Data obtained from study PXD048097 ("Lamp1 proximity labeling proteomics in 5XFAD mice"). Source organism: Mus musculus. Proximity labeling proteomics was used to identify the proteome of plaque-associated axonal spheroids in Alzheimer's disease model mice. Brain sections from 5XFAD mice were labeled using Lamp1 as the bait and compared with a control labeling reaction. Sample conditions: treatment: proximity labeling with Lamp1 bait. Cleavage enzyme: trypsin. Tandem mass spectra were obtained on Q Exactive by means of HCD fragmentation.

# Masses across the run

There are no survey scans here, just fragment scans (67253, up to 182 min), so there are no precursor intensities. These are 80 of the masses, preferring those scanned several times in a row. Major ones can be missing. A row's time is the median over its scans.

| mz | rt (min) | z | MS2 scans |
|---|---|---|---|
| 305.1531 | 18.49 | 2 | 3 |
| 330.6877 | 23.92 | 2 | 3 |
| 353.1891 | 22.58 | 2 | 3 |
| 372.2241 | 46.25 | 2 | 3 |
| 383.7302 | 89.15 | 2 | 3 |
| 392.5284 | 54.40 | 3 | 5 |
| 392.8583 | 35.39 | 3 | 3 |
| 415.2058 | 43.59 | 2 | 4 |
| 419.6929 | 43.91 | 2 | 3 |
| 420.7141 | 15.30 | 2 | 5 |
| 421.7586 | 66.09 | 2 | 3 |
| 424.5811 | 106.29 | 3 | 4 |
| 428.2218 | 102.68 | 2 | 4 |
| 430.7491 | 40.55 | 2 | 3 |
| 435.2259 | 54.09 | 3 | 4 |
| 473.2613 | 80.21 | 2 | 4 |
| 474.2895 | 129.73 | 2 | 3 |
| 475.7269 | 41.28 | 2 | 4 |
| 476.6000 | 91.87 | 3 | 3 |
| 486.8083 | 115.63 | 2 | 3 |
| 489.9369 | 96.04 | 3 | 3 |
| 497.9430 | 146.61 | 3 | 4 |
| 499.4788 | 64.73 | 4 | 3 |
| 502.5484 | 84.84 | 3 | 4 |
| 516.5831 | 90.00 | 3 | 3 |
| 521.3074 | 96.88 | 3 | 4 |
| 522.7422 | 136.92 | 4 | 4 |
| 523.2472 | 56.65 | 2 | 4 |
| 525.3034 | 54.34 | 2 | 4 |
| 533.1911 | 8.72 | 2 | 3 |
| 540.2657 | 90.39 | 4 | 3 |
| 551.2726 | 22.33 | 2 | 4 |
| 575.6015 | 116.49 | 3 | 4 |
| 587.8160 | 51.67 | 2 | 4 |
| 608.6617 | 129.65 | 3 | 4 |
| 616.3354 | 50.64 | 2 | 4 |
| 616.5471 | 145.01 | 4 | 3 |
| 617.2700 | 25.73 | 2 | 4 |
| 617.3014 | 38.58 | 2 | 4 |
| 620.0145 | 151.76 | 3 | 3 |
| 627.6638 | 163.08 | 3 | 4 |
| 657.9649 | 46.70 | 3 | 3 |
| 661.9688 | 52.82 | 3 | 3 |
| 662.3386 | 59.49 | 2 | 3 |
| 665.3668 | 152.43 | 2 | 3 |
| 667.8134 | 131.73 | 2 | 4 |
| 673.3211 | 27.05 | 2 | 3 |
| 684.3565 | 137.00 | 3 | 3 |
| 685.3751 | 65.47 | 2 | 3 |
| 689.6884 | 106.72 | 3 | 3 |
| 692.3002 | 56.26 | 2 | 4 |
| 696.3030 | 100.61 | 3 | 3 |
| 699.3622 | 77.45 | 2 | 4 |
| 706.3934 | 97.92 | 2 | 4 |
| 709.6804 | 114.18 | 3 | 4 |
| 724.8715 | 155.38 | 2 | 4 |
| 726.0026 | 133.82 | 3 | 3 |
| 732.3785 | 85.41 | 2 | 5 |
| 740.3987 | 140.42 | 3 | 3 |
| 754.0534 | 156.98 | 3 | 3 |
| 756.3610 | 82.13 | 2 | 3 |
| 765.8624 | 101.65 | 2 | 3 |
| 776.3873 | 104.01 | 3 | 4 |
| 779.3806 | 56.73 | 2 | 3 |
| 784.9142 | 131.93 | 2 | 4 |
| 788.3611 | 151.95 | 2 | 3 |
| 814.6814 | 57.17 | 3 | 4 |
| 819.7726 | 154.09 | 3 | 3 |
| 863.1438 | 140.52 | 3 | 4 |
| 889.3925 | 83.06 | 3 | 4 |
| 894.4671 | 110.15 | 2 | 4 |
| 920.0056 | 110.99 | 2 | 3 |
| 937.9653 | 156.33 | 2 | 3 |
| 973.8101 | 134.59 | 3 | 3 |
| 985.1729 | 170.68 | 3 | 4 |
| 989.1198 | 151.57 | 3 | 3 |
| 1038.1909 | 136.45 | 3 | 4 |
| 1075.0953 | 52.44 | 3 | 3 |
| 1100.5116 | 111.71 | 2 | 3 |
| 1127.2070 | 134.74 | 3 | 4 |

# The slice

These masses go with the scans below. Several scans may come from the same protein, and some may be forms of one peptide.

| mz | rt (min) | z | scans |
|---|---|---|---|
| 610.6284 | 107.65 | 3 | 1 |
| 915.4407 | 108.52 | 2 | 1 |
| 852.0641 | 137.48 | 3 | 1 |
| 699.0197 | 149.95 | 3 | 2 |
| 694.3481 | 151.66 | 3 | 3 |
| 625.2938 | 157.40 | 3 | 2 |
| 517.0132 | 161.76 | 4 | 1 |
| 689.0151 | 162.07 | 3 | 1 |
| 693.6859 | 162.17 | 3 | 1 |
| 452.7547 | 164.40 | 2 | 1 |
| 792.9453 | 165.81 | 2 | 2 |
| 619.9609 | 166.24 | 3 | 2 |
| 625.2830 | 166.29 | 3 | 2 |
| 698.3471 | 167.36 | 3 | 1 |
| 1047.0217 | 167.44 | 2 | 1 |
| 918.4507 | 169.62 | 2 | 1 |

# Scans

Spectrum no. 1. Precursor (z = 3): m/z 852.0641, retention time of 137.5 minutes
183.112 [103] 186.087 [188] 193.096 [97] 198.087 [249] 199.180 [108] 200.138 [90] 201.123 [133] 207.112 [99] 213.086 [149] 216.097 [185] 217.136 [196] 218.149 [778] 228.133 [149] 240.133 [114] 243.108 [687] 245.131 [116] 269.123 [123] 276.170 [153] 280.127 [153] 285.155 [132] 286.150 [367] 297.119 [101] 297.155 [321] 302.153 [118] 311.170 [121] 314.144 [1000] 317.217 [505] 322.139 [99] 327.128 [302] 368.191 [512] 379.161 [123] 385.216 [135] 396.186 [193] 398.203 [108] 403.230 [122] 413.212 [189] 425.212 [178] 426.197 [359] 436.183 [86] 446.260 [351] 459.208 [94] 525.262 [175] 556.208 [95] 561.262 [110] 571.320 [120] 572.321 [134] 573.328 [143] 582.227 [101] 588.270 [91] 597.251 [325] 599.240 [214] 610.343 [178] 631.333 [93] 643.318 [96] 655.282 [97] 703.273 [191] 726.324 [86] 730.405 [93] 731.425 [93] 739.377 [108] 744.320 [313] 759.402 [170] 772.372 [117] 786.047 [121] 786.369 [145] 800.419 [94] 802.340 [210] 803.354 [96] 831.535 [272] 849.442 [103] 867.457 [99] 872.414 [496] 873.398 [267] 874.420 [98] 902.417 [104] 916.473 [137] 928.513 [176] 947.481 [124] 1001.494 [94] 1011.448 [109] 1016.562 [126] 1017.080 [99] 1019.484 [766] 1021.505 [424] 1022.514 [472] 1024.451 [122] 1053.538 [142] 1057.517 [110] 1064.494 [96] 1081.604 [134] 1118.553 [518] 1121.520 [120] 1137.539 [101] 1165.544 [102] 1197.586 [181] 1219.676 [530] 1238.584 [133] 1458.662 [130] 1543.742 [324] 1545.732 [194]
Putative IDs:
#1 GANAVGYTNYPDNVVFKFC(triox)EVAK (probable, 90%)
Peak identities: 200.138: y2-H2O, 201.123: y2-NH3, 218.149: y2, 228.133: int AVG, 243.108: b3, 285.155: int NAV, 286.150: a4, 297.119: b4-NH3, 314.144: b4, 317.217: y3, 322.139: int GYT, 327.128: int PDN, 379.161: int YTN, 385.216: a5, 396.186: b5-NH3, 413.212: b5, 426.197: int PDNV, 436.183: int GYTN, 446.260: y4, 525.262: int PDNVV, 556.208: int KFC(triox)E, 597.251: y5, 744.320: y6, 772.372: y13++, 872.414: y7, 902.417: y15-NH3++, 1011.448: b10, 1019.484: y8, 1118.553: y9, 1543.742: y13

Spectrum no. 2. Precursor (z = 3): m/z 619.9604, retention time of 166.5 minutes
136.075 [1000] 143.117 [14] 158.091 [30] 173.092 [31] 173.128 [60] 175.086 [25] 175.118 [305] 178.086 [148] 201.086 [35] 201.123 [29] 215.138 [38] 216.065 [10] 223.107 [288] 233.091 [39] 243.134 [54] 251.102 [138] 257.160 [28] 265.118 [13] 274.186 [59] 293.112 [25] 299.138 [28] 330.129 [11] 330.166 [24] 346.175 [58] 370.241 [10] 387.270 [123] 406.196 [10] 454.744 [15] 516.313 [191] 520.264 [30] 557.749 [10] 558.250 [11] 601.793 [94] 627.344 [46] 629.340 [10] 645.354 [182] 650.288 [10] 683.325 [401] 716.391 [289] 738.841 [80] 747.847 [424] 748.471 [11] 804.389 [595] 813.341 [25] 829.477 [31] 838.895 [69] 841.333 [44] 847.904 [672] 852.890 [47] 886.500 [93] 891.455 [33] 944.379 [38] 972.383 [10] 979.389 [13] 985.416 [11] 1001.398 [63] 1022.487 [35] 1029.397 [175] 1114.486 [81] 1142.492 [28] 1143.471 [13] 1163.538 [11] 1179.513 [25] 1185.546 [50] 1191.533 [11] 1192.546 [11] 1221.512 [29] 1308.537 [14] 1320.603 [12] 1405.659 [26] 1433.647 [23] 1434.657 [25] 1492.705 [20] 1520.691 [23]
Putative IDs: unidentified

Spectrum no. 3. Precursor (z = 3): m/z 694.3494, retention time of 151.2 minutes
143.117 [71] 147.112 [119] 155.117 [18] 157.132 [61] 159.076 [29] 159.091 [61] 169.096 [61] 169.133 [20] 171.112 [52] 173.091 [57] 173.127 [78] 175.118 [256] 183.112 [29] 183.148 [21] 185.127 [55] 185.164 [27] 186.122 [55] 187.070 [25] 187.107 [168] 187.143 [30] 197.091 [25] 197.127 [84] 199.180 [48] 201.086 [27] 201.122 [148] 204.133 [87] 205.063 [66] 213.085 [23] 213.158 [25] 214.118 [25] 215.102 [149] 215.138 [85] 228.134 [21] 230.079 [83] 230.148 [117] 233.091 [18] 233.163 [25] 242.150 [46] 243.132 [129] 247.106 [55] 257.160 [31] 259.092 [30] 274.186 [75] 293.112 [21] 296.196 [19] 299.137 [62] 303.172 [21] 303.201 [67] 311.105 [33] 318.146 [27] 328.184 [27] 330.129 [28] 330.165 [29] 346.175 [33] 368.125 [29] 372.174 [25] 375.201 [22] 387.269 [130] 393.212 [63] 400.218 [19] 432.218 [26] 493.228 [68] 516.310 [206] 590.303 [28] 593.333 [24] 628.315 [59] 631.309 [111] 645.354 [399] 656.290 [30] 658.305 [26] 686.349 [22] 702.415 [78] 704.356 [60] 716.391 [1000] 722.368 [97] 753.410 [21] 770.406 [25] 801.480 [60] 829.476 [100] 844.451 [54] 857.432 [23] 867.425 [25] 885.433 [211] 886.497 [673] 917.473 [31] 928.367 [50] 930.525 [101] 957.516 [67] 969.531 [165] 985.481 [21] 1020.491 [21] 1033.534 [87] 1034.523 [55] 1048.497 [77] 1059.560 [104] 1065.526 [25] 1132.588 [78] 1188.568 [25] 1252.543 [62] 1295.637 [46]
Putative IDs:
#1 TKYSLEYYM(ox)GLAEELVR (secure, 99%)
Peak identities: 143.117: int GL-CO, 157.132: int LA-CO, 171.112: int GL, 173.091: int AE-CO, 173.127: int SL-CO, 175.118: y1, 183.112: int SL-H2O, 185.127: int LA, 185.164: int LV-CO, 201.086: int AE, 201.122: int SL, 205.063: int M(ox)G, 213.158: int LV, 215.138: int LE-CO, 230.148: b2, 242.150: int GLA, 243.132: int LE, 257.160: y2-NH3, 259.092: int EE, 274.186: y2, 293.112: int EY, 311.105: int YM(ox), 318.146: int M(ox)GL, 330.129: int AEE, 330.165: int SLE, 368.125: int YM(ox)G, 372.174: int EEL, 375.201: b3-H2O, 387.269: y3, 393.212: b3, 493.228: int YSLE, 516.310: y4, 593.333: b5, 645.354: y5, 704.356: b6-H2O, 716.391: y6, 722.368: b6, 829.476: y7, 857.432: a7, 867.425: b7-H2O, 885.433: b7, 886.497: y8, 969.531: y9-CH4SO, 1033.534: y9, 1048.497: b8, 1132.588: y10-CH4SO, 1252.543: b10

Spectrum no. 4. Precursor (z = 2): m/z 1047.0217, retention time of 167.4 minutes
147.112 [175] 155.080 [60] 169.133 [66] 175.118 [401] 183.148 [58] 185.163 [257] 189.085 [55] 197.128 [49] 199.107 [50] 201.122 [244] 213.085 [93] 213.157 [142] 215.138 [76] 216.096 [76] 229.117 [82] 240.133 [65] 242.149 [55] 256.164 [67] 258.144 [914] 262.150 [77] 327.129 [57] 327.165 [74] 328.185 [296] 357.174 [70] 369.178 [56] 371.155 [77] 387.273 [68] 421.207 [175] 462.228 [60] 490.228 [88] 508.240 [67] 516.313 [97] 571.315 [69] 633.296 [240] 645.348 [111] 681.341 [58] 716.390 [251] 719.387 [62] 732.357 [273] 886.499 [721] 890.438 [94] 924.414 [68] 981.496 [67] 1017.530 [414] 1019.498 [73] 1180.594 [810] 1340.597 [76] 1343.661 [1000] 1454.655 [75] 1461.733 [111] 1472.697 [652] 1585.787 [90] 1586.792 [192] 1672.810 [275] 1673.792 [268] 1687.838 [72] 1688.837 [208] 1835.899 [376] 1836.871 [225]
Relative to scan 3, this peptide measures about 12.00 Da heavier. Shared peaks include that scan's y1, y3, y4, y5, y6 and y8.
Putative IDs:
#1 TK(fo)YSLEYYMGLAEELVR (probable, 85%)
Peak identities: 175.118: y1, 185.163: int LV-CO, 201.122: int SL, 213.157: int LV, 240.133: b2-H2O, 242.149: int GLA, 258.144: b2, 387.273: y3, 421.207: b3, 490.228: b4-H2O, 508.240: b4, 516.313: y4, 645.348: y5, 716.390: y6, 732.357: b6-H2O, 886.499: y8, 1017.530: y9, 1180.594: y10, 1343.661: y11, 1472.697: y12, 1585.787: y13, 1672.810: y14, 1835.899: y15

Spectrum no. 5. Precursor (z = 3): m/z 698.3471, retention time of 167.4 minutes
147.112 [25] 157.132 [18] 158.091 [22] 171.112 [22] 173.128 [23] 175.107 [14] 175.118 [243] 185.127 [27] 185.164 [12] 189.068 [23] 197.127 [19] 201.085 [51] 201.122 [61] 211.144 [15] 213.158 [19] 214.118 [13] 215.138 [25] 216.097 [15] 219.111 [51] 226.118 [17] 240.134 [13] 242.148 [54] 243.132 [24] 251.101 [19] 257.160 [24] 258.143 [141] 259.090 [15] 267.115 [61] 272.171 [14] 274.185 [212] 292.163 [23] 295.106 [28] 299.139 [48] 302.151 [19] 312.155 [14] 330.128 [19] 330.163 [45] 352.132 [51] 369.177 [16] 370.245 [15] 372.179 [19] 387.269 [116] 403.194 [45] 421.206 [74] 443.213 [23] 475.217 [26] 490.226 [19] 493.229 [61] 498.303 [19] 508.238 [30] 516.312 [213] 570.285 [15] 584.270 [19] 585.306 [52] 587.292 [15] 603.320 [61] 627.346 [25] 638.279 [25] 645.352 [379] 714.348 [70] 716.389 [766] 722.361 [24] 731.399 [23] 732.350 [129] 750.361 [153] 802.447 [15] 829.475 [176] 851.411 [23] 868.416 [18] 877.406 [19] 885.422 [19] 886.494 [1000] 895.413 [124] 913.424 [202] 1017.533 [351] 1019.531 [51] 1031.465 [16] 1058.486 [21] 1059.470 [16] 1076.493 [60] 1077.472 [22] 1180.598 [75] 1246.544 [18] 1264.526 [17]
The same neutral mass as scan 4, in a different charge state and at about the same time. The peaks in common include that scan's y1, y3, y4, y5, y6, y8, y9 and y10.
Putative IDs:
#1 TK(fo)YSLEYYMGLAEELVR (favoured, 80%)
#2 (fo)-TKYSLEYYMGLAEELVR (outside chance, 5%)
Peak identities under the best match: 157.132: int LA-CO, 158.091: y1-NH3, 171.112: int GL, 173.128: int SL-CO, 175.118: y1, 185.127: int LA, 185.164: int LV-CO, 189.068: int MG, 201.085: int AE, 201.122: int SL, 213.158: int LV, 215.138: int LE-CO, 240.134: b2-H2O, 242.148: int GLA, 243.132: int LE, 251.101: int YS, 257.160: y2-NH3, 258.143: b2, 259.090: int EE, 274.185: y2, 302.151: int MGL, 312.155: int SLE-H2O, 330.128: int AEE, 330.163: int SLE, 352.132: int YMG, 370.245: y3-NH3, 387.269: y3, 403.194: b3-H2O, 421.206: b3, 443.213: int LAEE, 490.226: b4-H2O, 493.229: int YSLE, 498.303: y4-H2O, 508.238: b4, 516.312: y4, 627.346: y5-H2O, 645.352: y5, 716.389: y6, 732.350: b6-H2O, 750.361: b6, 829.475: y7, 886.494: y8, 895.413: b7-H2O, 913.424: b7, 1017.533: y9, 1058.486: b8-H2O, 1059.470: b8-NH3, 1076.493: b8, 1180.598: y10, 1246.544: b10-H2O

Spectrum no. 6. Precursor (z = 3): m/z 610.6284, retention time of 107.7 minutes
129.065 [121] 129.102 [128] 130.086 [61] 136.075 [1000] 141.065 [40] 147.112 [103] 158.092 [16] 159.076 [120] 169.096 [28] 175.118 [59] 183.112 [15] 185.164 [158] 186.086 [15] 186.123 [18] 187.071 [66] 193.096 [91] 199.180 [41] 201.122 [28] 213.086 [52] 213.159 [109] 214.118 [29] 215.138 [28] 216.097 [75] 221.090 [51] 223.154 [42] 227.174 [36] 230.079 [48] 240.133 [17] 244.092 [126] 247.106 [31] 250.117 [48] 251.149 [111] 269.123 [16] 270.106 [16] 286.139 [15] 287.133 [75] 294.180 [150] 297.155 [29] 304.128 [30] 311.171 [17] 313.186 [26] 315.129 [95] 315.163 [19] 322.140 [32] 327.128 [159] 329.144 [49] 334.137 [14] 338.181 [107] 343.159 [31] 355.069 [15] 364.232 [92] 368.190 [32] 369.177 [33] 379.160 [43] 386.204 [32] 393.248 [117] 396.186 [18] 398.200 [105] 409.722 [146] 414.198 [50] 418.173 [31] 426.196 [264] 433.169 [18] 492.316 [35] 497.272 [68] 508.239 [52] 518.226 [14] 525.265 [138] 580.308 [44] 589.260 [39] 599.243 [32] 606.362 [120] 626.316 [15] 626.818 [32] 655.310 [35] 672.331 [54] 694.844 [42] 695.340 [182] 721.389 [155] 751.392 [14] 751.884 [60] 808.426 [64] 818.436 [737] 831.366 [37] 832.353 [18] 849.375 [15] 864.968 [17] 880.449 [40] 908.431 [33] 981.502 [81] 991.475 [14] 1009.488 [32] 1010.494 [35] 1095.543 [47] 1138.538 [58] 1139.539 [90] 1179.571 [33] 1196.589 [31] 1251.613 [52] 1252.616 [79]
Putative IDs:
#1 GAN(deam)AVGYTNYPDNVVFK (secure, 99%)
Peak identities: 129.065: b2, 129.102: y1-H2O, 130.086: y1-NH3, 136.075: Y immonium, 147.112: y1, 159.076: int AN(deam)-CO, 186.123: int NV-CO, 187.071: int AN(deam), 193.096: int GY-CO, 213.086: int PD, 214.118: int NV, 216.097: a3, 221.090: int GY, 230.079: int DN, 244.092: b3, 286.139: int N(deam)AV, 287.133: a4, 294.180: y2, 304.128: int GYT-H2O, 313.186: int NVV, 315.129: b4, 322.140: int GYT, 327.128: int PDN, 329.144: int DNV, 343.159: int N(deam)AVG, 379.160: int YTN, 386.204: a5, 393.248: y3, 396.186: b5-H2O, 409.722: y7++, 414.198: b5, 426.196: int PDNV, 492.316: y4, 525.265: int PDNVV, 606.362: y5, 672.331: int PDNVVF, 721.389: y6, 818.436: y7, 831.366: b9-H2O, 849.375: b9, 981.502: y8, 1095.543: y9, 1179.571: y10-NH3, 1196.589: y10

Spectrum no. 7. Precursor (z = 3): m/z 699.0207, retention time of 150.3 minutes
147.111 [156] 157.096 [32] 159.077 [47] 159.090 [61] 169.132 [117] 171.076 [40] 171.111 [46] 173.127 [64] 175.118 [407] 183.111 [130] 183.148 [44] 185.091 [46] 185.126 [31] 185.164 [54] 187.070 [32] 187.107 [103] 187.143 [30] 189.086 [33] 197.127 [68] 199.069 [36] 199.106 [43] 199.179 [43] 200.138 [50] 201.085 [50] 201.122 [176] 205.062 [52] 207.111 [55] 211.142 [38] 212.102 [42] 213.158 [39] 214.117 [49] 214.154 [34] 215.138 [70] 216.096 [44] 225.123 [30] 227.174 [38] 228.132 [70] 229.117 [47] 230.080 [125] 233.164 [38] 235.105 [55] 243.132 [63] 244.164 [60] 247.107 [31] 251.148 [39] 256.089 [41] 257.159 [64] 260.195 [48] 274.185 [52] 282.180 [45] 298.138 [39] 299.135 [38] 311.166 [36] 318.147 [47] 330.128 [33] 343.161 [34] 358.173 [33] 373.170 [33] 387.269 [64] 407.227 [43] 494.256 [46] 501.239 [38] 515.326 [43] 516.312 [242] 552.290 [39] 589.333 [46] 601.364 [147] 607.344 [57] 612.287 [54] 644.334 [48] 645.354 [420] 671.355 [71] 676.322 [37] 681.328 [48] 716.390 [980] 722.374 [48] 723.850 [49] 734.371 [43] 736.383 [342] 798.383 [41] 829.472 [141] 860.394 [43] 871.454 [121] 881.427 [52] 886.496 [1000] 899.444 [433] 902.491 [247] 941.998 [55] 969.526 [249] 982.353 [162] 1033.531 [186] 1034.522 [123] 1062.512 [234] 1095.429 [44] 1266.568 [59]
Compared with scan 3, this peptide measures about 14.01 Da heavier. Shared peaks include scan 3's y2, y3, y4, y5, y6, y7, y8 and y9. Moved by the same mass: scan 3's b2 to 244.164, b3 to 407.227, b5 to 607.344, b6 to 736.383, b7 to 899.444.
Putative IDs:
#1 TK(me)YSLEYYM(ox)GLAEELVR (probable, 90%)
Peak identities: 171.111: int GL, 173.127: int SL-CO, 175.118: y1, 183.111: int SL-H2O, 185.126: int LA, 185.164: int LV-CO, 201.085: int AE, 201.122: int SL, 205.062: int M(ox)G, 213.158: int LV, 215.138: int LE-CO, 225.123: int LE-H2O, 243.132: int LE, 244.164: b2, 257.159: y2-NH3, 274.185: y2, 318.147: int M(ox)GL, 330.128: int AEE, 387.269: y3, 407.227: b3, 494.256: b4, 516.312: y4, 589.333: b5-H2O, 607.344: b5, 645.354: y5, 681.328: b11-H2O++, 716.390: y6, 736.383: b6, 829.472: y7, 871.454: a7, 881.427: b7-H2O, 886.496: y8, 899.444: b7, 969.526: y9-CH4SO, 1033.531: y9, 1062.512: b8, 1266.568: b10

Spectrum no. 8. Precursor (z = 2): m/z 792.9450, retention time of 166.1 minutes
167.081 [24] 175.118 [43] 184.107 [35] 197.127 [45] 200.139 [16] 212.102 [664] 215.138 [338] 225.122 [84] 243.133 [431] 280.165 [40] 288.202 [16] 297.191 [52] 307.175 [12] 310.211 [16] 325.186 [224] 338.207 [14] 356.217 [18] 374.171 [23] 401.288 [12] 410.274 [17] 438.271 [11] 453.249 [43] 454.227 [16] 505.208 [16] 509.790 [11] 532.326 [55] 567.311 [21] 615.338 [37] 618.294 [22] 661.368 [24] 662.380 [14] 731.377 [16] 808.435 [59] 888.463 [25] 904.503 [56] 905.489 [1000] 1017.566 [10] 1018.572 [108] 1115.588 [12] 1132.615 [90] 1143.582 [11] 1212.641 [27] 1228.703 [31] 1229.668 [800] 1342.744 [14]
Putative IDs:
#1 ELIPNIPFQ(deam)MLLR (secure, 99%)
Peak identities: 175.118: y1, 184.107: int PN-CO, 212.102: int PN, 215.138: a2, 225.122: b2-H2O, 243.133: b2, 288.202: y2, 325.186: int IPN, 338.207: b3-H2O, 356.217: b3, 374.171: int PFQ(deam), 401.288: y3, 438.271: int LIPN, 453.249: y7++, 505.208: int PFQ(deam)M, 509.790: y8++, 532.326: y4, 567.311: b5, 615.338: y10++, 618.294: int PFQ(deam)ML, 661.368: y5, 662.380: b6-H2O, 731.377: int PFQ(deam)MLL, 808.435: y6, 888.463: y7-NH3, 905.489: y7, 1018.572: y8, 1115.588: y9-NH3, 1132.615: y9, 1212.641: y10-NH3, 1229.668: y10, 1342.744: y11

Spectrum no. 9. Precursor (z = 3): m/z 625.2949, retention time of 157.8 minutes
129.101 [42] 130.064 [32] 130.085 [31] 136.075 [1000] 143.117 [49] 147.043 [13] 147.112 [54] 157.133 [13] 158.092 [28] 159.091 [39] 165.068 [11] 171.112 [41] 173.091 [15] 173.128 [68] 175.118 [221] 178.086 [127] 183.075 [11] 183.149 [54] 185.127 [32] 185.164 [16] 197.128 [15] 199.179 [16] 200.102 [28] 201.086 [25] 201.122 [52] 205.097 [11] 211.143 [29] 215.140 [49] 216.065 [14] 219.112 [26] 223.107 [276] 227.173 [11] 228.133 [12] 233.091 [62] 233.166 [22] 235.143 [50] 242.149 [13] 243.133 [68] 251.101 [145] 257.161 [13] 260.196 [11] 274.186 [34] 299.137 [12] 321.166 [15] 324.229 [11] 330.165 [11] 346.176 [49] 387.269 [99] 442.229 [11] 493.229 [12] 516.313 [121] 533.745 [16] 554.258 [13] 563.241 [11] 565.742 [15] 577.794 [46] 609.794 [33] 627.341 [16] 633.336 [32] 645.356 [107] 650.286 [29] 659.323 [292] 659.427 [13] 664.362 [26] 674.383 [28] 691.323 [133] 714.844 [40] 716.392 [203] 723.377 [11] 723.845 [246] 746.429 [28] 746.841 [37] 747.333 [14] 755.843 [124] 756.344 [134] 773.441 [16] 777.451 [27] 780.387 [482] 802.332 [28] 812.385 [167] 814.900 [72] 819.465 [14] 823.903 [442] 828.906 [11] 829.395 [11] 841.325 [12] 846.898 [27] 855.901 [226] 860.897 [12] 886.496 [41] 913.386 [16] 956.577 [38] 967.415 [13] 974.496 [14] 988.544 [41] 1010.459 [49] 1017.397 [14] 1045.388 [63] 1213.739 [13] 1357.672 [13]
Putative IDs: unidentified

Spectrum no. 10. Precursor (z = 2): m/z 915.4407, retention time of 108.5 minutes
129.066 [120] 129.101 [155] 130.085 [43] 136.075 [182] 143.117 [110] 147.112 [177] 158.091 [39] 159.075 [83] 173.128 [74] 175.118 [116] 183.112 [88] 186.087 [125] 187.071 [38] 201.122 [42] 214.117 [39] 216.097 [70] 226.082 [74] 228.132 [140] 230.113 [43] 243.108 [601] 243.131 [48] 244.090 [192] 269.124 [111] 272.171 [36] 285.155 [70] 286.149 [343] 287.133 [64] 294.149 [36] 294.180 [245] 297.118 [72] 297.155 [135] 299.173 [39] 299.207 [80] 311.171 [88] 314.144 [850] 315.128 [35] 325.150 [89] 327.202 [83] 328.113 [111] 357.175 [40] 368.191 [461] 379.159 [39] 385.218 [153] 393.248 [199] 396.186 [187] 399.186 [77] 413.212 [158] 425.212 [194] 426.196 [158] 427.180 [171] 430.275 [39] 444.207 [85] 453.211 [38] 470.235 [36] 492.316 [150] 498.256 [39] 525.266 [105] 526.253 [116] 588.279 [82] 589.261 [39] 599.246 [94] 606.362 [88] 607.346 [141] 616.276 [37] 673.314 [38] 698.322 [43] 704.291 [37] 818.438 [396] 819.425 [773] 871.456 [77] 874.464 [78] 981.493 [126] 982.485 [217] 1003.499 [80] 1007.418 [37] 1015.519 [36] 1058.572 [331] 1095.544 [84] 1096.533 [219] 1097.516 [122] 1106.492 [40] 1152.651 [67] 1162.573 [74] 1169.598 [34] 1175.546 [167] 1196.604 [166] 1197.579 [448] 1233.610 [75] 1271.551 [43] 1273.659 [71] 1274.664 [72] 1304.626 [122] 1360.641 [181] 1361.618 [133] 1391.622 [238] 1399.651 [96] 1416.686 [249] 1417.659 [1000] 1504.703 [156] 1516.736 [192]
The same neutral mass as scan 6, at another charge. A modification may sit on another residue here, which would move the fragments between the two sites. Recurring here: that scan's b2, y1, y2, y3 and y4.
Putative IDs:
#1 GANAVGYTNYPDN(deam)VVFK (favoured, 75%)
#2 GANAVGYTN(deam)YPDNVVFK (outside chance, 20%)
Peak identities under the best match: 129.066: b2, 129.101: y1-H2O, 130.085: y1-NH3, 136.075: Y immonium, 147.112: y1, 158.091: int AN-CO, 186.087: int AN, 216.097: int TN, 226.082: b3-NH3, 228.132: int AVG, 243.108: b3, 285.155: int NAV, 286.149: a4, 294.180: y2, 297.118: b4-NH3, 314.144: b4, 328.113: int PDN(deam), 379.159: int YTN, 385.218: a5, 393.248: y3, 396.186: b5-NH3, 413.212: b5, 427.180: int PDN(deam)V, 453.211: b6-NH3, 470.235: b6, 492.316: y4, 607.346: y5, 616.276: b7-NH3, 673.314: int PDN(deam)VVF, 819.425: y7, 982.485: y8, 1096.533: y9, 1197.579: y10, 1360.641: y11, 1399.651: y12-H2O, 1417.659: y12, 1516.736: y13

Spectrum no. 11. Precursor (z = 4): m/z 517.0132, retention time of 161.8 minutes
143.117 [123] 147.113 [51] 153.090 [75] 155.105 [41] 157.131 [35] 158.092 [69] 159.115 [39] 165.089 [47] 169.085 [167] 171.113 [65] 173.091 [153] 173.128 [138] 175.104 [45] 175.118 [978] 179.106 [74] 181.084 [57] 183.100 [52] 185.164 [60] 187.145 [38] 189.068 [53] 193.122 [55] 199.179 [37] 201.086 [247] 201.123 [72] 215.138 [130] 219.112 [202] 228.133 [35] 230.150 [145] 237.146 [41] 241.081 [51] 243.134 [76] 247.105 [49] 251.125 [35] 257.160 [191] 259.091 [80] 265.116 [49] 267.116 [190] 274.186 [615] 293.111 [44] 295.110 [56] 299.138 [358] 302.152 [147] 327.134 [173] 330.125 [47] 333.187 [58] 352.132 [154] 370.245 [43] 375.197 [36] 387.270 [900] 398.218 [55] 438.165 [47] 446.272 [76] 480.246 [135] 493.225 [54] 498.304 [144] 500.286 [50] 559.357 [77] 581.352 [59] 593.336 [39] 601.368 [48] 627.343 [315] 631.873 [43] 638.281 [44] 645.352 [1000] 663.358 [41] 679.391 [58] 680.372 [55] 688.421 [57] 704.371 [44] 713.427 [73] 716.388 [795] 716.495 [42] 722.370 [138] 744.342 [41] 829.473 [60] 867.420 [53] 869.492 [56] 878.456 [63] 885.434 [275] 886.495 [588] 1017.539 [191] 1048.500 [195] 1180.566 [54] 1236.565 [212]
Against scan 3, the neutral mass is about 16.00 Da lighter. Recurring here: scan 3's b8, y1, y2, y3, y5, y6, y7 and y8. Shifted by that mass: that scan's b10 to 1236.565, y9 to 1017.539.
Putative IDs:
#1 TKYSLEYYMGLAEELVR (secure, 99%)
Peak identities: 143.117: int GL-CO, 158.092: y1-NH3, 171.113: int GL, 173.091: int AE-CO, 173.128: int SL-CO, 175.118: y1, 189.068: int MG, 201.086: int AE, 201.123: int SL, 215.138: int LE-CO, 230.150: b2, 241.081: int EE-H2O, 243.134: int LE, 257.160: y2-NH3, 259.091: int EE, 265.116: int EY-CO, 267.116: int YM-CO, 274.186: y2, 293.111: int EY, 295.110: int YM, 299.138: int YY-CO, 302.152: int MGL, 327.134: int YY, 352.132: int YMG, 370.245: y3-NH3, 375.197: b3-H2O, 387.270: y3, 480.246: b4, 493.225: int YSLE, 498.304: y4-H2O, 593.336: b5, 627.343: y5-H2O, 645.352: y5, 704.371: b6-H2O, 716.388: y6, 722.370: b6, 829.473: y7, 867.420: b7-H2O, 885.434: b7, 886.495: y8, 1017.539: y9, 1048.500: b8, 1236.565: b10

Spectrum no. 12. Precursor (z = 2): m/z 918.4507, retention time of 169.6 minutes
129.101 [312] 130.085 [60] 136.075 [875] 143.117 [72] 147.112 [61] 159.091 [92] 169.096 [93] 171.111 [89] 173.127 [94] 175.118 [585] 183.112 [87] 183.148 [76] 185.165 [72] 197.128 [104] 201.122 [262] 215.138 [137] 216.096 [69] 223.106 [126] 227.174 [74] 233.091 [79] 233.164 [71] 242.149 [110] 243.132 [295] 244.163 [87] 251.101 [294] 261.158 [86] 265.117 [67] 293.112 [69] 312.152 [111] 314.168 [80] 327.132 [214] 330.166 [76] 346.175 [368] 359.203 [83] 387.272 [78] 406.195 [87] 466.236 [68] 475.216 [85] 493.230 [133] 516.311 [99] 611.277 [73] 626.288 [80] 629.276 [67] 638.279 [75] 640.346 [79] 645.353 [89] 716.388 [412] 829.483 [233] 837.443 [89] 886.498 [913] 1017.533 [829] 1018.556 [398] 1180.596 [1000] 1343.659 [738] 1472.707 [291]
Against scan 11, this peptide measures about 229.14 Da lighter. Shared peaks include scan 11's y1, y3, y5, y6, y8 and y9. Moved by the same mass: that scan's b6 to 493.230 (b4 here).
Putative IDs:
#1 YSLEYYMGLAEELVR (secure, 99%)
Peak identities: 136.075: Y immonium, 143.117: int GL-CO, 171.111: int GL, 173.127: int SL-CO, 175.118: y1, 183.112: int SL-H2O, 201.122: int SL, 215.138: int LE-CO, 223.106: a2, 233.091: b2-H2O, 242.149: int GLA, 243.132: int LE, 251.101: b2, 265.117: int EY-CO, 293.112: int EY, 312.152: int SLE-H2O, 314.168: int LAE, 327.132: int YY, 330.166: int SLE, 346.175: b3-H2O, 387.272: y3, 406.195: int LEY, 475.216: b4-H2O, 493.230: b4, 516.311: y4, 638.279: b5-H2O, 645.353: y5, 716.388: y6, 886.498: y8, 1017.533: y9, 1180.596: y10, 1343.659: y11, 1472.707: y12

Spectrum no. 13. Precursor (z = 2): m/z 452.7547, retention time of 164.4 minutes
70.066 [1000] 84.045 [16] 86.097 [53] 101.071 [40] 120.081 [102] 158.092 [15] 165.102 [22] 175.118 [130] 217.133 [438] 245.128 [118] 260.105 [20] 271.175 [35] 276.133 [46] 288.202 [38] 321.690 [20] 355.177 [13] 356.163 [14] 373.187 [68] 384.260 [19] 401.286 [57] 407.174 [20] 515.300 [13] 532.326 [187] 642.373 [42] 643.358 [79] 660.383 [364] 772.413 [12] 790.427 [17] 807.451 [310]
Relative to scan 8, the neutral mass is about 680.38 Da lighter. Recurring here: scan 8's y1, y2, y3 and y4.
Putative IDs:
#1 PFQMLLR (secure, 99%)
Peak identities: 70.066: P immonium, 84.045: Q-NH3 immonium, 86.097: L/I immonium, 101.071: Q immonium, 120.081: F immonium, 158.092: y1-NH3, 175.118: y1, 217.133: a2, 245.128: b2, 260.105: int QM, 271.175: y2-NH3, 276.133: int FQ, 288.202: y2, 355.177: b3-H2O, 356.163: b3-NH3, 373.187: b3, 384.260: y3-NH3, 401.286: y3, 407.174: int FQM, 515.300: y4-NH3, 532.326: y4, 643.358: y5-NH3, 660.383: y5, 790.427: y6-NH3, 807.451: y6

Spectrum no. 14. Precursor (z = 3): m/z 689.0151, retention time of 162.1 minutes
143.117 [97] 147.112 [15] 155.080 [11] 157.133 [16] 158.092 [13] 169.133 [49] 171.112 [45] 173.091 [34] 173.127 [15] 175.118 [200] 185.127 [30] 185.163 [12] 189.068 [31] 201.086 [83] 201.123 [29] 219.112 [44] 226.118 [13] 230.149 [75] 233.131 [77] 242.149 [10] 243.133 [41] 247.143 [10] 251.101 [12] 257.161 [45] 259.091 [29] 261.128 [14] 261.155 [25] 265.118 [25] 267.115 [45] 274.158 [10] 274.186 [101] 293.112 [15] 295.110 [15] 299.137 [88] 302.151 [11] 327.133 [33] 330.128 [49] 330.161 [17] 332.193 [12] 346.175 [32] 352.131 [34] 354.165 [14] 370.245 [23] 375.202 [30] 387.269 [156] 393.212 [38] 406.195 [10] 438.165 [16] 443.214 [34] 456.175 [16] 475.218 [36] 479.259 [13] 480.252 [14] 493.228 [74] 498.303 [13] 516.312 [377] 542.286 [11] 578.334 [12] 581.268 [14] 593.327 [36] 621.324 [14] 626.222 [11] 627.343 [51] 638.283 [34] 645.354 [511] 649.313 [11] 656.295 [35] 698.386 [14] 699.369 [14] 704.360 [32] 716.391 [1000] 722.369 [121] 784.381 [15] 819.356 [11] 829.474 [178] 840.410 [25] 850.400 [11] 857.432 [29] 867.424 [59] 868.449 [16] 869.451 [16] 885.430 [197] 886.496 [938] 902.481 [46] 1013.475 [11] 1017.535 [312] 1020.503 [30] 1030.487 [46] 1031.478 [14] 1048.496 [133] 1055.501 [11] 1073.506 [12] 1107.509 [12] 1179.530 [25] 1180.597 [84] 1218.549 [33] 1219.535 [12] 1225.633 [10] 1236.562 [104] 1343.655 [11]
Same neutral mass as scan 11, at another charge and at about the same time. Shared peaks include scan 11's y1, y2, y3, y5, y6, y7, y8 and y9.
Putative IDs:
#1 TKYSLEYYMGLAEELVR (secure, 99%)
Peak identities: 143.117: int GL-CO, 157.133: int LA-CO, 158.092: y1-NH3, 171.112: int GL, 173.091: int AE-CO, 173.127: int SL-CO, 175.118: y1, 185.127: int LA, 189.068: int MG, 201.086: int AE, 201.123: int SL, 230.149: b2, 242.149: int GLA, 243.133: int LE, 251.101: int YS, 257.161: y2-NH3, 259.091: int EE, 265.118: int EY-CO, 267.115: int YM-CO, 274.186: y2, 293.112: int EY, 295.110: int YM, 299.137: int YY-CO, 302.151: int MGL, 327.133: int YY, 330.128: int AEE, 352.131: int YMG, 370.245: y3-NH3, 375.202: b3-H2O, 387.269: y3, 393.212: b3, 406.195: int LEY, 438.165: int EYY-H2O, 443.214: int LAEE, 456.175: int EYY, 493.228: int YSLE, 498.303: y4-H2O, 516.312: y4, 581.268: b9-H2O++, 593.327: b5, 627.343: y5-H2O, 645.354: y5, 698.386: y6-H2O, 699.369: y6-NH3, 704.360: b6-H2O, 716.391: y6, 722.369: b6, 829.474: y7, 857.432: a7, 867.424: b7-H2O, 885.430: b7, 886.496: y8, 1017.535: y9, 1020.503: a8, 1030.487: b8-H2O, 1048.496: b8, 1179.530: b9, 1180.597: y10, 1218.549: b10-H2O, 1219.535: b10-NH3, 1236.562: b10, 1343.655: y11

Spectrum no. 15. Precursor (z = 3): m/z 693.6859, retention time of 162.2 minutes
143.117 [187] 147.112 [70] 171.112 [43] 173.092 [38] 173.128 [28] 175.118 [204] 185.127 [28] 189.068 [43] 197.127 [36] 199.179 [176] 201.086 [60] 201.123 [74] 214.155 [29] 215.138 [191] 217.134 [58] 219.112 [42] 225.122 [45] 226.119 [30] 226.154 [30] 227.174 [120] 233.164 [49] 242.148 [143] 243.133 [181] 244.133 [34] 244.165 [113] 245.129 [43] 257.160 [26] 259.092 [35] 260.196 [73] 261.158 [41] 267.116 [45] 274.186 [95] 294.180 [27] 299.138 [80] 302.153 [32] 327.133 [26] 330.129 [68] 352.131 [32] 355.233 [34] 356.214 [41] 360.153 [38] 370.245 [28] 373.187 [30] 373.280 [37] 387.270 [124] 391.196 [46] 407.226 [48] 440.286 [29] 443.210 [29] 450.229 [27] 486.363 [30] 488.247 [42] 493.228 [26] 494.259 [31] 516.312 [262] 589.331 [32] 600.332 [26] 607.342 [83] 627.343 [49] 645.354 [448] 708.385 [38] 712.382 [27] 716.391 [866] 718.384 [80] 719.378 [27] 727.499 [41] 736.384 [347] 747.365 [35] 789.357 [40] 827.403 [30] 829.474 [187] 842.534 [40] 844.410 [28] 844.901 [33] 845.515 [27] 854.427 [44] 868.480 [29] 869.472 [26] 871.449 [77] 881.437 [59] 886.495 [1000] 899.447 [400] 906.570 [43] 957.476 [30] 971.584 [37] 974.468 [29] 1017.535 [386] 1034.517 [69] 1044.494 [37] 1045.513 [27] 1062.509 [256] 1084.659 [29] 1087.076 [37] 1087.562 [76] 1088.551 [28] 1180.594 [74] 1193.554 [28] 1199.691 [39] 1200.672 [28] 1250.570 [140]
Compared with scan 11, the neutral mass is about 14.01 Da heavier. Shared peaks include that scan's y1, y2, y3, y5, y6, y7, y8 and y9. Shifted by that mass: that scan's b2 to 244.165, b4 to 494.259, b5 to 607.342, b6 to 736.384, b7 to 899.447.
Putative IDs:
#1 TK(me)YSLEYYMGLAEELVR (probable, 85%)
Peak identities: 143.117: int GL-CO, 171.112: int GL, 173.092: int AE-CO, 173.128: int SL-CO, 175.118: y1, 185.127: int LA, 189.068: int MG, 201.086: int AE, 201.123: int SL, 215.138: int LE-CO, 225.122: int LE-H2O, 226.154: b2-H2O, 242.148: int GLA, 243.133: int LE, 244.165: b2, 257.160: y2-NH3, 259.092: int EE, 274.186: y2, 299.138: int YY-CO, 302.153: int MGL, 327.133: int YY, 330.129: int AEE, 352.131: int YMG, 370.245: y3-NH3, 373.187: int MGLA, 387.270: y3, 407.226: b3, 443.210: int LAEE, 450.229: b7++, 493.228: int YSLE, 494.259: b4, 516.312: y4, 589.331: b5-H2O, 607.342: b5, 627.343: y5-H2O, 645.354: y5, 708.385: a6, 716.391: y6, 736.384: b6, 829.474: y7, 868.480: y8-H2O, 869.472: y8-NH3, 871.449: a7, 881.437: b7-H2O, 886.495: y8, 899.447: b7, 1017.535: y9, 1034.517: a8, 1044.494: b8-H2O, 1062.509: b8, 1180.594: y10, 1193.554: b9, 1250.570: b10

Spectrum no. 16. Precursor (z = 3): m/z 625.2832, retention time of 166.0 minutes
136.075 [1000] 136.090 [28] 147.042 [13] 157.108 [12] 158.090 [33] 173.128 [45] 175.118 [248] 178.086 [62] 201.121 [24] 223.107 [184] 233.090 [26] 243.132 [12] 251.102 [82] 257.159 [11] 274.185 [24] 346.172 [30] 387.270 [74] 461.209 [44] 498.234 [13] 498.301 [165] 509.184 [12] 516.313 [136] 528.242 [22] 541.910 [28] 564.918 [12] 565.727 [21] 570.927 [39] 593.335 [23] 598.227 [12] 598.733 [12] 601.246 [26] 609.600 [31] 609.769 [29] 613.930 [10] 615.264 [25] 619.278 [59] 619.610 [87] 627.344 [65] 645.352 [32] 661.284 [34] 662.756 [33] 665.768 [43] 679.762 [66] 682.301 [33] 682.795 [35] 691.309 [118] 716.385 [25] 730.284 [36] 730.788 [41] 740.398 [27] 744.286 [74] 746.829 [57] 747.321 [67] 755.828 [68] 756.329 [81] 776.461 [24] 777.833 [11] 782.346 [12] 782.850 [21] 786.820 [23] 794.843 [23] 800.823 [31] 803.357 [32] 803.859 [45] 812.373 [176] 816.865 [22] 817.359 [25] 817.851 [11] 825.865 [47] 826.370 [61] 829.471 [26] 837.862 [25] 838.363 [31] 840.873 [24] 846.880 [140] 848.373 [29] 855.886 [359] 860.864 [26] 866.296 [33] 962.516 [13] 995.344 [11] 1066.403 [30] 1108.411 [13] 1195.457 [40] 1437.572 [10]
Putative IDs: no confident match

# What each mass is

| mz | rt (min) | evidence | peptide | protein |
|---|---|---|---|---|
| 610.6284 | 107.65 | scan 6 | GAN(deam)AVGYTNYPDNVVFK | Pc |
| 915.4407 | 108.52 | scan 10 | GANAVGYTNYPDN(deam)VVFK (site uncertain) | Pc |
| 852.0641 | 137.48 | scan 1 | GANAVGYTNYPDNVVFKFC(triox)EVAK | Pc |
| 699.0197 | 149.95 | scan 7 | TK(me)YSLEYYM(ox)GLAEELVR | Pc |
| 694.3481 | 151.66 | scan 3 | TKYSLEYYM(ox)GLAEELVR | Pc |
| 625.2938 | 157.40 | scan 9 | unknown | - |
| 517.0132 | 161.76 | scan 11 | TKYSLEYYMGLAEELVR | Pc |
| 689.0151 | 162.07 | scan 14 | TKYSLEYYMGLAEELVR | Pc |
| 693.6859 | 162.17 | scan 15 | TK(me)YSLEYYMGLAEELVR | Pc |
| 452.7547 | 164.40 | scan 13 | PFQMLLR | Pc |
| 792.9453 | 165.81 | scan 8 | ELIPNIPFQ(deam)MLLR | Pc |
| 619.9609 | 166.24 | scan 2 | unknown | - |
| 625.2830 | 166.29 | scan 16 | unknown | - |
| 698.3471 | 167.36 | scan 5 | TK(fo)YSLEYYMGLAEELVR (site uncertain) | Pc |
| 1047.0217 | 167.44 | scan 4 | TK(fo)YSLEYYMGLAEELVR | Pc |
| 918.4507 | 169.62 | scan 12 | YSLEYYMGLAEELVR | Pc |

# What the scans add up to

- Scans 1, 3, 4, 5, 6, 7, 8, 10, 11, 12, 13, 14 and 15: 6 peptides of Pyruvate carboxylase, mitochondrial (Pc, Q05920). These scans cover residues 632-667 and 716-732 of its 1178 residues.